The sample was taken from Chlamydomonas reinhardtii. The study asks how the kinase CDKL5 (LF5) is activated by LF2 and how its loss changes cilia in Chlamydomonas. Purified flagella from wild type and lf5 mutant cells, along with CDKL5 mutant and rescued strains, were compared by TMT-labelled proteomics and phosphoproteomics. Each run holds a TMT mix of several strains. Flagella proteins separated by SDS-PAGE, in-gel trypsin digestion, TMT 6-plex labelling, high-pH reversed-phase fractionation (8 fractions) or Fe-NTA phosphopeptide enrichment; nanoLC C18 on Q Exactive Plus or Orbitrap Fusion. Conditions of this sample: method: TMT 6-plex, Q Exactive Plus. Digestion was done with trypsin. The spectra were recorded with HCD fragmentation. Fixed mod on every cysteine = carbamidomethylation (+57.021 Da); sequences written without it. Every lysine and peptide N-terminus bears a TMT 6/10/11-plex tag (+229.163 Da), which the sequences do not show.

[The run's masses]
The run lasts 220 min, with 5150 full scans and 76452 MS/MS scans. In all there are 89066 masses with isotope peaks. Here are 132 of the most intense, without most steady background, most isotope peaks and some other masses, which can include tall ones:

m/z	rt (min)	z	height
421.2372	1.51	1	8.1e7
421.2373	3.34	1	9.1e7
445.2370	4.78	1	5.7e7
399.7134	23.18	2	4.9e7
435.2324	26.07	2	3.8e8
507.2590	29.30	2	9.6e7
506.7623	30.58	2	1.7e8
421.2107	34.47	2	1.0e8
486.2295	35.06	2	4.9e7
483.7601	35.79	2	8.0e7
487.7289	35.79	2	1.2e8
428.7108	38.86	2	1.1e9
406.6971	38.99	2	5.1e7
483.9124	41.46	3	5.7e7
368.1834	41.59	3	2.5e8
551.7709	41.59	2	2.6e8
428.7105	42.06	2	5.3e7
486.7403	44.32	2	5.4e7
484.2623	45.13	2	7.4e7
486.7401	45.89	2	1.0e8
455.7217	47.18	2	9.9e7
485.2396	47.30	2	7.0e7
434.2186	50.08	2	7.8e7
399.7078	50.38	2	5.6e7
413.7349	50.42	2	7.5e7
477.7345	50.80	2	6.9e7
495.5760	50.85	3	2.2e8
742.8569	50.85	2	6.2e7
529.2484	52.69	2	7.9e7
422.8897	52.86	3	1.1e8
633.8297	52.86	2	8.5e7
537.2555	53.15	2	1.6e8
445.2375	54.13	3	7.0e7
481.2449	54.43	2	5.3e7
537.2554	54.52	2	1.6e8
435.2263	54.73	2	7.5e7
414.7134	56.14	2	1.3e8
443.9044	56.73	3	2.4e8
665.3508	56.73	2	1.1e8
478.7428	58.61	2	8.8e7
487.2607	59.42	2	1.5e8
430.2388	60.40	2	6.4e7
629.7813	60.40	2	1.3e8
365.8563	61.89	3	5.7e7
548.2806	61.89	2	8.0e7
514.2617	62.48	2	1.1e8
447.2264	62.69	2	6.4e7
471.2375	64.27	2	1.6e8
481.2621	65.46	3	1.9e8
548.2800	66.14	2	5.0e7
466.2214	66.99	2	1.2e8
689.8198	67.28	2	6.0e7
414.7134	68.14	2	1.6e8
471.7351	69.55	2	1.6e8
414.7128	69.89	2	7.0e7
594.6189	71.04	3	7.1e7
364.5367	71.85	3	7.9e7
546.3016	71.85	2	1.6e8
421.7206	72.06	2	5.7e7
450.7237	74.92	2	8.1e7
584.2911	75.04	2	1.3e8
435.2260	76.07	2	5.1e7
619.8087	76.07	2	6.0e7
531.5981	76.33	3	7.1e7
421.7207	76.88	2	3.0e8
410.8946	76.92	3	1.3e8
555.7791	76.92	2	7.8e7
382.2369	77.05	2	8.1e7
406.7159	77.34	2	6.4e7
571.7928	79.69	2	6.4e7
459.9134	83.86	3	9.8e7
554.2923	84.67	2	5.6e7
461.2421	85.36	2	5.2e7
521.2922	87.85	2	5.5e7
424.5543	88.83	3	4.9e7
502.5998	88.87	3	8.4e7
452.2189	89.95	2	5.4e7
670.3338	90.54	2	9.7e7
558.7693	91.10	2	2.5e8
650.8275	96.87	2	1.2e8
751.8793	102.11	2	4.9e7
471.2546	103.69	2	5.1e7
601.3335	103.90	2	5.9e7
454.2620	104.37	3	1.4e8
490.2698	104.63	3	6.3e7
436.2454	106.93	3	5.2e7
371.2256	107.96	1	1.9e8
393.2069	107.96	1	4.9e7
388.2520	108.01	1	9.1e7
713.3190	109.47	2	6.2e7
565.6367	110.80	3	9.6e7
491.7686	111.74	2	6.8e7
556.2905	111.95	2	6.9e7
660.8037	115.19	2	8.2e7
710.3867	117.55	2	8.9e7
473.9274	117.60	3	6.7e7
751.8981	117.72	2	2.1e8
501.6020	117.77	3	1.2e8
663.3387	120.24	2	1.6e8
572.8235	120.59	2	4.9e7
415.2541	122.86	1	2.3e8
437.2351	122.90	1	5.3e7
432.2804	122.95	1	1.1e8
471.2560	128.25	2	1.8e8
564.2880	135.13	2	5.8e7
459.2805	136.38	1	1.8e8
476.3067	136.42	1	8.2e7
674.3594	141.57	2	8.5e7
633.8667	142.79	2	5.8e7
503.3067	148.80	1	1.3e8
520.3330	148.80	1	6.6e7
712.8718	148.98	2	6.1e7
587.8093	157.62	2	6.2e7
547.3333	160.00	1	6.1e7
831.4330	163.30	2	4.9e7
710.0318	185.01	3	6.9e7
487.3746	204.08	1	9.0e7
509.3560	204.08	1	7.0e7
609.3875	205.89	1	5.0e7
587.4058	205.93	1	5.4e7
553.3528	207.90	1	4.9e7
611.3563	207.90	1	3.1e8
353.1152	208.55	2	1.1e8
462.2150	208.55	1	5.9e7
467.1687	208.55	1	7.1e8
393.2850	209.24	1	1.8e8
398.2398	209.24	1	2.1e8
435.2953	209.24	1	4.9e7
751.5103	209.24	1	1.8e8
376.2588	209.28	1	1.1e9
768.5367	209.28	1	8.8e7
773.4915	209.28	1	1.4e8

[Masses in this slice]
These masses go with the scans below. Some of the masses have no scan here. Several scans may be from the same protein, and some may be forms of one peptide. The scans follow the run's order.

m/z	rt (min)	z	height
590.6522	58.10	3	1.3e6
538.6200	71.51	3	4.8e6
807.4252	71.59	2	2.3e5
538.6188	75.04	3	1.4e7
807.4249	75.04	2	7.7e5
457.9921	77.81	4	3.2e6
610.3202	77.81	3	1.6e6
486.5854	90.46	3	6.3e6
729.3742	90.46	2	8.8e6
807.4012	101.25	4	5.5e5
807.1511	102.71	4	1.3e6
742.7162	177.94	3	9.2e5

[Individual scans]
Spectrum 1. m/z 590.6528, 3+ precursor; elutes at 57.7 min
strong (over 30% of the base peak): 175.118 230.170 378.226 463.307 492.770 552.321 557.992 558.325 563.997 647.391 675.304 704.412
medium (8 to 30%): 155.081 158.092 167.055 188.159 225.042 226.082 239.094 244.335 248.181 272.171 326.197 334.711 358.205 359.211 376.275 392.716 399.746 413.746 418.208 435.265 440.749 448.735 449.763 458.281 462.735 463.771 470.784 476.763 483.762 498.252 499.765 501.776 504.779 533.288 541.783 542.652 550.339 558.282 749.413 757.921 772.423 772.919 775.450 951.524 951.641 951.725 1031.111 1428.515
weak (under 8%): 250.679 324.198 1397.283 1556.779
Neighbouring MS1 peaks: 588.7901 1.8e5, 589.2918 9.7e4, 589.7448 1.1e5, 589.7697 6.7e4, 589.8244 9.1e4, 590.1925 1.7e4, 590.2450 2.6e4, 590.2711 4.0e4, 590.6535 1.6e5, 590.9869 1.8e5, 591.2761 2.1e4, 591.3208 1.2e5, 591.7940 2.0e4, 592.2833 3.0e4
Interpreted peaks:
mz,ion
230.170,intact tag
558.325,parent-H3PO4³⁺ M+1
557.992,parent-H3PO4³⁺
704.412,y5
463.307,y2
378.226,b5-H3PO4²⁺
647.391,y4
550.339,y3
376.275,y1
462.735,b6²⁺
498.252,b7²⁺
775.450,y6
418.208,b5-H2O²⁺
413.746,b6-H3PO4²⁺
334.711,b4-H3PO4²⁺
324.198,y4²⁺
Likeliest peptide: RRGS(+79.97)SAAAGPSSK, highly likely / RRGSS(+79.97)AAAGPSSK, less likely

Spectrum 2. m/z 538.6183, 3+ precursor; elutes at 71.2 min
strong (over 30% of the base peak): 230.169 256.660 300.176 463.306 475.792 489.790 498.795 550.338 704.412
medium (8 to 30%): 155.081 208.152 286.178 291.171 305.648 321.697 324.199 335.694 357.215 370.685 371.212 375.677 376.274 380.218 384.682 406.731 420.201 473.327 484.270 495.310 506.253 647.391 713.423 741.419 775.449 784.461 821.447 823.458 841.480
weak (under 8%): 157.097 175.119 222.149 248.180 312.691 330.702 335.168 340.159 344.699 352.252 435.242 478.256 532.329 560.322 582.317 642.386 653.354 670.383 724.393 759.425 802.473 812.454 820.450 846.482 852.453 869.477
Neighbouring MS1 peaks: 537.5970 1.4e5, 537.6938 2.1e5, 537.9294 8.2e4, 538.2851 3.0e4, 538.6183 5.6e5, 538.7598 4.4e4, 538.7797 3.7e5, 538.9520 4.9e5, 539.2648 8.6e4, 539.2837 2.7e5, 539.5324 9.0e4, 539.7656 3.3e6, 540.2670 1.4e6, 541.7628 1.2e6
Compared with scan 1, this peptide measures about 156.10 Da lighter. Recurring here: that scan's y1, y2, y3, y4, y4²⁺, y5 and y6. Shifted by that mass, divided by the ion's charge: scan 1's b6²⁺ to 384.682 (b5²⁺ here), b7²⁺ to 420.201 (b6²⁺ here).
Interpreted peaks:
mz,ion
550.338,y3
300.176,b4-H3PO4²⁺
230.169,intact tag
463.306,y2
704.412,y5
256.660,b3-H3PO4²⁺
376.274,y1
647.391,y4
371.212,b6-H3PO4²⁺
384.682,b5²⁺
335.694,b5-H3PO4²⁺
375.677,b5-H2O²⁺
775.449,y6
324.199,y4²⁺
420.201,b6²⁺
741.419,b6-H3PO4
155.081,int GP
305.648,b3²⁺
406.731,b7-H3PO4²⁺
670.383,b5-H3PO4
435.242,b8-H3PO4²⁺
869.477,b8-H3PO4
532.329,y3-H2O
222.149,b2²⁺
812.454,b7-H3PO4
846.482,y7
340.159,b4-H2O²⁺
Likeliest peptide: RGS(+79.97)SAAAGPSSK, highly likely

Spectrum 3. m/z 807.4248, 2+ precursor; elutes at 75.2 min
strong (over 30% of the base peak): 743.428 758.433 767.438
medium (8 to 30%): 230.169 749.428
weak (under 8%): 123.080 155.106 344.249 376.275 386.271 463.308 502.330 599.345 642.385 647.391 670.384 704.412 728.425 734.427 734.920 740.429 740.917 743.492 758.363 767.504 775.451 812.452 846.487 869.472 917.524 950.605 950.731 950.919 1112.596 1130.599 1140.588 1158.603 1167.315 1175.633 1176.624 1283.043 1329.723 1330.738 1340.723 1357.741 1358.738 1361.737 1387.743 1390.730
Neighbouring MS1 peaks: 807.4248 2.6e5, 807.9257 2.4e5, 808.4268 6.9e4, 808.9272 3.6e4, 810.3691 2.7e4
Same neutral mass as scan 2, at another charge, but 4 min later. A modification may sit on another residue here, which would move the fragments between the two sites. The peaks in common include that scan's y1, y2, y4, y5, y6 and y7.
Interpreted peaks:
mz,ion
758.433,parent-H3PO4²⁺
230.169,intact tag
704.412,y5
599.345,b4-H3PO4
376.275,y1
386.271,b1
647.391,y4
775.451,y6
917.524,y8
670.384,b5-H3PO4
846.487,y7
463.308,y2
869.472,b8-H3PO4
1130.599,y11-H3PO4
1140.588,b11-H3PO4
812.452,b7-H3PO4
502.330,a3
Likeliest peptide: RGSS(+79.97)AAAGPSSK, about even / RGS(+79.97)SAAAGPSSK, less likely

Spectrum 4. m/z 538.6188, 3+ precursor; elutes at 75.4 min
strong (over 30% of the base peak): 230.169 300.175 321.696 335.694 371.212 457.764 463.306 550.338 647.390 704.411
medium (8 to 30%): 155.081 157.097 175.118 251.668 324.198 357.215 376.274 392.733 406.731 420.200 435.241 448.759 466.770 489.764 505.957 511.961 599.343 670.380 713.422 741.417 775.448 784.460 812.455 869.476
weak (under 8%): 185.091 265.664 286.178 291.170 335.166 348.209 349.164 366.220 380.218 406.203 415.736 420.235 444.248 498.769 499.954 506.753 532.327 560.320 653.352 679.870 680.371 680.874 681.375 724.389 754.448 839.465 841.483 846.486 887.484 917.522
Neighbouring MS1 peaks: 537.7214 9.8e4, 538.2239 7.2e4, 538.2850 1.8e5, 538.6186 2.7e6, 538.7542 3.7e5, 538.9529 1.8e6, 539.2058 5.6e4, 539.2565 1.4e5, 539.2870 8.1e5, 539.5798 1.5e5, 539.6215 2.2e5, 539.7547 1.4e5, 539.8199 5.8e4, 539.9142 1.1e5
Same precursor as scan 2, but 4 min later. A modification may sit on another residue here, which would move the fragments between the two sites. Shared peaks include that scan's y1, y2, y3, y4, y4²⁺, y5, y6 and y7.
Interpreted peaks:
mz,ion
335.694,b5-H3PO4²⁺
550.338,y3
300.175,b4-H3PO4²⁺
463.306,y2
704.411,y5
647.390,y4
371.212,b6-H3PO4²⁺
230.169,intact tag
324.198,y4²⁺
376.274,y1
435.241,b8-H3PO4²⁺
505.957,parent-H3PO4³⁺
406.731,b7-H3PO4²⁺
775.448,y6
741.417,b6-H3PO4
420.200,b6²⁺
869.476,b8-H3PO4
155.081,int GP
670.380,b5-H3PO4
157.097,int PS-CO
812.455,b7-H3PO4
599.343,b4-H3PO4
265.664,b3²⁺
532.327,y3-H2O
349.164,b4²⁺
185.091,int PS
917.522,y8
846.486,y7
Likeliest peptide: RGSS(+79.97)AAAGPSSK, highly likely

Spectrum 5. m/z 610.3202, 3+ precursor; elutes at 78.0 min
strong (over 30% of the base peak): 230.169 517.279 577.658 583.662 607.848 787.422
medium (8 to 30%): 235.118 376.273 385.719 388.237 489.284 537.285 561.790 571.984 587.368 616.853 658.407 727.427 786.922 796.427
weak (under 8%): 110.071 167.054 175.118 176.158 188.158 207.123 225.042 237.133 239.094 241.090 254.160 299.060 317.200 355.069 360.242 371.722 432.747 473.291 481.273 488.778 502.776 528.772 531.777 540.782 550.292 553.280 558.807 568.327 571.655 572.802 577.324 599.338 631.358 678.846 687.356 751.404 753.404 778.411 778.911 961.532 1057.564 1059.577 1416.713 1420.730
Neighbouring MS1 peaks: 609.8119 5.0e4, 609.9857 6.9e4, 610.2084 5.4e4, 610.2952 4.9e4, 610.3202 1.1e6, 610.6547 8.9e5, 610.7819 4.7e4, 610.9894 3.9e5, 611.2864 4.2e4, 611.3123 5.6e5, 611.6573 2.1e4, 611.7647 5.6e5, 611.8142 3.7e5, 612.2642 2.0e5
Interpreted peaks:
mz,ion
577.658,parent-H3PO4³⁺
517.279,b3
607.848,y9-H3PO4²⁺
230.169,intact tag
587.368,y3
727.427,y5-H3PO4
537.285,b8-H3PO4²⁺
376.273,y1
489.284,a3
658.407,y4
385.719,b5²⁺
388.237,b2
235.118,int PH
254.160,int PR
110.071,H immonium
753.404,b5-NH3
961.532,y7-H3PO4
481.273,y7-H3PO4²⁺
317.200,b1
572.802,b9-H3PO4²⁺
207.123,int PH-CO
502.776,b7²⁺
473.291,y2-NH3
360.242,a2
432.747,y6-H3PO4²⁺
Likeliest peptide: SAEPRPHS(+79.97)APNK, almost certain

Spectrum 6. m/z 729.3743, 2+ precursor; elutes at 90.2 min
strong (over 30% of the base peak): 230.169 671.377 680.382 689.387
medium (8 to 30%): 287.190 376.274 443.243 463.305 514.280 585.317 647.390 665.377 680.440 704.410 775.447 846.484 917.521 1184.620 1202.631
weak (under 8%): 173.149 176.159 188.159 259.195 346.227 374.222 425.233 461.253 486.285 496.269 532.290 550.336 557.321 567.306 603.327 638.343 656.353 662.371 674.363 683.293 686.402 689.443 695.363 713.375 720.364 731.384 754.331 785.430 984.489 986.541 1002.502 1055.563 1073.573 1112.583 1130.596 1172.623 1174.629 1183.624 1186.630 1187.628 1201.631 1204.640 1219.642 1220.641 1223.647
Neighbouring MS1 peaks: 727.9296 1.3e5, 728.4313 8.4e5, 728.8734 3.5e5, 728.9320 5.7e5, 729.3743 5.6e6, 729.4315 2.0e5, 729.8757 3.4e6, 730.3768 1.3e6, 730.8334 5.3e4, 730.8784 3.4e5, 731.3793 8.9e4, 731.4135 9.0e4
Against scan 2, this peptide measures about 156.10 Da lighter. Shared peaks include that scan's y1, y2, y3, y4, y5, y6 and y7.
Interpreted peaks:
mz,ion
680.382,parent-H3PO4²⁺
230.169,intact tag
704.410,y5
443.243,b3-H3PO4
775.447,y6
647.390,y4
514.280,b4-H3PO4
917.521,y8
846.484,y7
376.274,y1
585.317,b5-H3PO4
287.190,b1
463.305,y2
656.353,b6-H3PO4
374.222,b2
346.227,a2
713.375,b7-H3PO4
986.541,y9-H3PO4
683.293,b5
984.489,b10-H3PO4
259.195,a1
754.331,b6
1073.573,y10-H3PO4
550.336,y3
720.364,parent-H2O²⁺
686.402,y5-H2O
Likeliest peptide: GSS(+79.97)AAAGPSSK, almost certain

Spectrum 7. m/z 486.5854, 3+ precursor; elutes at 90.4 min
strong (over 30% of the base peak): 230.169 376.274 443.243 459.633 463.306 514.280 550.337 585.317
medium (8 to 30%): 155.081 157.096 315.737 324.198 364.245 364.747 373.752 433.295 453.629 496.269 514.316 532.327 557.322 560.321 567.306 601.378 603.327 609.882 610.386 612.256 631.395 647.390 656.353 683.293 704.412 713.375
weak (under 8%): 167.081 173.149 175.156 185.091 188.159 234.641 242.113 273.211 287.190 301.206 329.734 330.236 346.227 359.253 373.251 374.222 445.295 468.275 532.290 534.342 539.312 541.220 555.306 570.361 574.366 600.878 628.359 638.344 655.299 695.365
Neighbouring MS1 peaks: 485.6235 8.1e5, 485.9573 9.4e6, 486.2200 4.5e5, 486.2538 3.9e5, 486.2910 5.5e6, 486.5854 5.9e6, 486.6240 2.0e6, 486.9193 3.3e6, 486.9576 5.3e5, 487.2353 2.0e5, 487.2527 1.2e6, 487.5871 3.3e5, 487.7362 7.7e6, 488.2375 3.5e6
The same neutral mass as scan 6, at another charge and at about the same time. Shared peaks include that scan's b1, b2, b5, y1, y2, y3, y4 and y5.
Interpreted peaks:
mz,ion
550.337,y3
230.169,intact tag
514.280,b4-H3PO4
463.306,y2
443.243,b3-H3PO4
585.317,b5-H3PO4
376.274,y1
683.293,b5
647.390,y4
155.081,int GP
157.096,int PS-CO
324.198,y4²⁺
713.375,b7-H3PO4
656.353,b6-H3PO4
704.412,y5
612.256,b4
532.327,y3-H2O
374.222,b2
287.190,b1
185.091,int PS
655.299,a5
445.295,y2-H2O
346.227,a2
167.081,int PS-H2O
242.113,int GPS
541.220,b3
Likeliest peptide: GSS(+79.97)AAAGPSSK, highly likely / GS(+79.97)SAAAGPSSK, less likely

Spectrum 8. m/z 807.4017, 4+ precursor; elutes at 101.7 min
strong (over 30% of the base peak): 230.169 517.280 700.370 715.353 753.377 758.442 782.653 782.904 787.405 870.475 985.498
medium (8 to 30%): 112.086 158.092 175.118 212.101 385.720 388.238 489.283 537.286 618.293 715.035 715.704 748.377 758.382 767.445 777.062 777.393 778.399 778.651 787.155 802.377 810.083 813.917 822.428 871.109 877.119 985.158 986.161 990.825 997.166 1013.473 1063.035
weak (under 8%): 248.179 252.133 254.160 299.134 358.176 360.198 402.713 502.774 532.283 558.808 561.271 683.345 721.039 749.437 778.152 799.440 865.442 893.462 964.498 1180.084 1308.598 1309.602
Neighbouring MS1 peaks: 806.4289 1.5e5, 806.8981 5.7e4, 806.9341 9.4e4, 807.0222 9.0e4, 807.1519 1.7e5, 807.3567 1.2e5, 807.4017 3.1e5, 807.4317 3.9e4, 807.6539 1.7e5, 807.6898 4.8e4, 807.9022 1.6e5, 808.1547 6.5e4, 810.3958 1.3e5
Interpreted peaks:
mz,ion
517.280,b3
700.370,y8
985.498,y11
870.475,y10
230.169,intact tag
489.283,a3
175.118,y1
537.286,b8-H3PO4²⁺
385.720,b5²⁺
388.238,b2
158.092,y1-NH3
112.086,R-NH3 immonium
360.198,y4
532.283,y6
502.774,b7²⁺
799.440,y9
683.345,y8-NH3
Likeliest peptide: SAEPRPHS(+79.97)APNKNNSNDAVPATAAGGR at M+2, less likely / SAEPRPHSAPNKNNS(+79.97)N(+0.98)DAVPATAAGGR at M+1, less likely / SAEPRPHSAPNKNN(+0.98)S(+79.97)NDAVPATAAGGR at M+1, less likely / SAEPRPHSAPN(+0.98)KNNS(+79.97)NDAVPATAAGGR at M+1, less likely

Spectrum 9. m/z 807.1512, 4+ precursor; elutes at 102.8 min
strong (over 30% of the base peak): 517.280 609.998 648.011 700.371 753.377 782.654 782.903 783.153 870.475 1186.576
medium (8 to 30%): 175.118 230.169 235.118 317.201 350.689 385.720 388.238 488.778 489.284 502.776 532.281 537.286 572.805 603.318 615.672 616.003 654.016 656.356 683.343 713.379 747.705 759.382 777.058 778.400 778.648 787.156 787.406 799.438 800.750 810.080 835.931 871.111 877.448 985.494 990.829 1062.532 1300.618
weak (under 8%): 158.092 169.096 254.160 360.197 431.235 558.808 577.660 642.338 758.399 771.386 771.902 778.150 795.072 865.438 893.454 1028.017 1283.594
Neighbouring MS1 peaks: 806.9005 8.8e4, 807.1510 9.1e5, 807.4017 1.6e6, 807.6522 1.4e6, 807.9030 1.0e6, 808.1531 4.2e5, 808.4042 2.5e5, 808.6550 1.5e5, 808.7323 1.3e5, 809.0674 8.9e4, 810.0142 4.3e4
Relative to scan 5, this peptide measures about 1396.64 Da heavier. Recurring here: scan 5's b1, b2, b3, b5²⁺ and b7²⁺.
Interpreted peaks:
mz,ion
517.280,b3
700.371,y8
782.903,parent-H3PO4⁴⁺ M+1
783.153,parent-H3PO4⁴⁺ M+2
870.475,y10
782.654,parent-H3PO4⁴⁺
1186.576,y13
1300.618,y14
230.169,intact tag
537.286,b8-H3PO4²⁺
489.284,a3
985.494,y11
385.720,b5²⁺
388.238,b2
572.805,b9-H3PO4²⁺
532.281,y6
175.118,y1
799.438,y9
502.776,b7²⁺
683.343,y8-NH3
350.689,y8²⁺
235.118,int PH
603.318,y7
1062.532,y20-H3PO4²⁺
317.201,b1
431.235,y5
254.160,int PR
158.092,y1-NH3
169.096,int AP
360.197,y4
1028.017,y19²⁺
1283.594,y14-NH3
Likeliest peptide: SAEPRPHS(+79.97)APNKN(+0.98)NSNDAVPATAAGGR, about even / SAEPRPHS(+79.97)APN(+0.98)KNNSNDAVPATAAGGR, less likely / SAEPRPHS(+79.97)APNKNN(+0.98)SNDAVPATAAGGR, less likely

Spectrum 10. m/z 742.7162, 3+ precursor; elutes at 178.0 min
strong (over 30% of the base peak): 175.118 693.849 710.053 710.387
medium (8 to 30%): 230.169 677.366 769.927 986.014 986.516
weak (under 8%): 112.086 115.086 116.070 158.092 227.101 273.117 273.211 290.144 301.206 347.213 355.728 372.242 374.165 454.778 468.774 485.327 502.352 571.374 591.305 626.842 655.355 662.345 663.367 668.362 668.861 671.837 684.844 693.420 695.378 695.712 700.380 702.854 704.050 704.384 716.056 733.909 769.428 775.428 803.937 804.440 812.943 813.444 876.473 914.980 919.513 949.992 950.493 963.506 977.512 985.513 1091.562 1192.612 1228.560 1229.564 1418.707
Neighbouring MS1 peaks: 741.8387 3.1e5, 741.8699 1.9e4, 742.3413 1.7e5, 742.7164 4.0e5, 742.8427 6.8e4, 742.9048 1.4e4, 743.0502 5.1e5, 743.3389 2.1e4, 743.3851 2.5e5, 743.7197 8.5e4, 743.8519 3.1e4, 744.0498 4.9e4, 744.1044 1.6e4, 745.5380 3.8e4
Interpreted peaks:
mz,ion
710.387,parent-H3PO4³⁺ M+1
710.053,parent-H3PO4³⁺
175.118,y1
230.169,intact tag
769.927,b13-H3PO4²⁺ M+1
677.366,b11-H3PO4²⁺
813.444,b14-H3PO4²⁺ M+1
963.506,y9
977.512,b17-H3PO4²⁺
1418.707,y13
372.242,b2
769.428,b13-H3PO4²⁺
662.345,y6
733.909,b12-H3PO4²⁺
812.943,b14-H3PO4²⁺
301.206,b1
158.092,y1-NH3
355.728,b5-H3PO4²⁺
1192.612,y11
876.473,y8
775.428,y7
591.305,y5
468.774,b7-H3PO4²⁺
112.086,R-NH3 immonium
273.117,y2-NH3
485.327,b3
1091.562,y10
374.165,y3-NH3
273.211,a1
626.842,b10-H3PO4²⁺
290.144,y2
Likeliest peptide: AALS(+79.97)RPETQSTLASLTDR, almost certain

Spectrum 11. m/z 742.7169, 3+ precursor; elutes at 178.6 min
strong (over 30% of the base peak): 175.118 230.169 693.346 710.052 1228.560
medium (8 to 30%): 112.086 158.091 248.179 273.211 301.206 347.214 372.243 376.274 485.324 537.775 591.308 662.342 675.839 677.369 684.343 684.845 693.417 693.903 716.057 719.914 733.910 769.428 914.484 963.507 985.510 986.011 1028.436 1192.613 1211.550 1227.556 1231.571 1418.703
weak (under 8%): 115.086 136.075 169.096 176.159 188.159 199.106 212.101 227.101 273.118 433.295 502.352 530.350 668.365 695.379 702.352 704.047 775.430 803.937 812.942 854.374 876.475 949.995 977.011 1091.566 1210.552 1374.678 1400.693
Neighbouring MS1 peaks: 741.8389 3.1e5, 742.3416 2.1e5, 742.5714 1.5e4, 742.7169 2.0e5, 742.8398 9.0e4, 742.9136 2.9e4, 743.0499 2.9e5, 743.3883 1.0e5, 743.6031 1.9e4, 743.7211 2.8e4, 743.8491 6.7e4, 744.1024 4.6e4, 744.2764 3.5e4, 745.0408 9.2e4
Same precursor as scan 10. The peaks in common include that scan's y5, y6, y7, y8, y9, y10, y11 and y13.
Interpreted peaks:
mz,ion
175.118,y1
710.052,parent-H3PO4³⁺
230.169,intact tag
301.206,b1
963.507,y9
662.342,y6
1418.703,y13
769.428,b13-H3PO4²⁺
677.369,b11-H3PO4²⁺
112.086,R-NH3 immonium
158.091,y1-NH3
1192.613,y11
733.910,b12-H3PO4²⁺
537.775,y10-NH3²⁺
914.484,y17-H3PO4²⁺
273.211,a1
372.243,b2
591.308,y5
485.324,b3
227.101,int PE
812.942,b14-H3PO4²⁺
876.475,y8
1400.693,y13-H2O
775.430,y7
1091.566,y10
199.106,int PE-CO
273.118,y2-NH3
Likeliest peptide: AALS(+79.97)RPETQSTLASLTDR, almost certain

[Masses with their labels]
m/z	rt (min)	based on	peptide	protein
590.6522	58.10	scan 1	RRGS(+79.97)SAAAGPSSK (site uncertain)	Flagellar associated protein (A0A2K3CT22)
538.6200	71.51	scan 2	RGS(+79.97)SAAAGPSSK	Flagellar associated protein (A0A2K3CT22)
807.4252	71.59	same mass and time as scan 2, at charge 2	RGS(+79.97)SAAAGPSSK	Flagellar associated protein (A0A2K3CT22)
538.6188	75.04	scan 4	RGSS(+79.97)AAAGPSSK	Flagellar associated protein (A0A2K3CT22)
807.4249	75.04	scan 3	RGSS(+79.97)AAAGPSSK (site uncertain)	Flagellar associated protein (A0A2K3CT22)
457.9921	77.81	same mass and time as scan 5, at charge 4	SAEPRPHS(+79.97)APNK	Flagellar associated protein (A0A2K3CT22)
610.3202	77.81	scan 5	SAEPRPHS(+79.97)APNK	Flagellar associated protein (A0A2K3CT22)
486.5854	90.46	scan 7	GSS(+79.97)AAAGPSSK (site uncertain)	Flagellar associated protein (A0A2K3CT22)
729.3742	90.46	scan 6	GSS(+79.97)AAAGPSSK	Flagellar associated protein (A0A2K3CT22)
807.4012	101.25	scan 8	SAEPRPHS(+79.97)APNKNNSNDAVPATAAGGR at M+2 (only a guess)	Flagellar associated protein (A0A2K3CT22), if the peptide is right
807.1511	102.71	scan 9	SAEPRPHS(+79.97)APNKN(+0.98)NSNDAVPATAAGGR (uncertain)	Flagellar associated protein (A0A2K3CT22)
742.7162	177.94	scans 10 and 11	AALS(+79.97)RPETQSTLASLTDR	Flagellar associated protein (A0A2K3CT22)

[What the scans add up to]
- Scans 1, 2, 3, 4, 5, 6, 7, 9, 10 and 11: 6 peptides of Flagellar associated protein (CHLRE_16g654150v5, A0A2K3CT22). These scans cover residues 66-78, 101-118 and 135-161 of its 699 residues. Scan 8 may belong here too.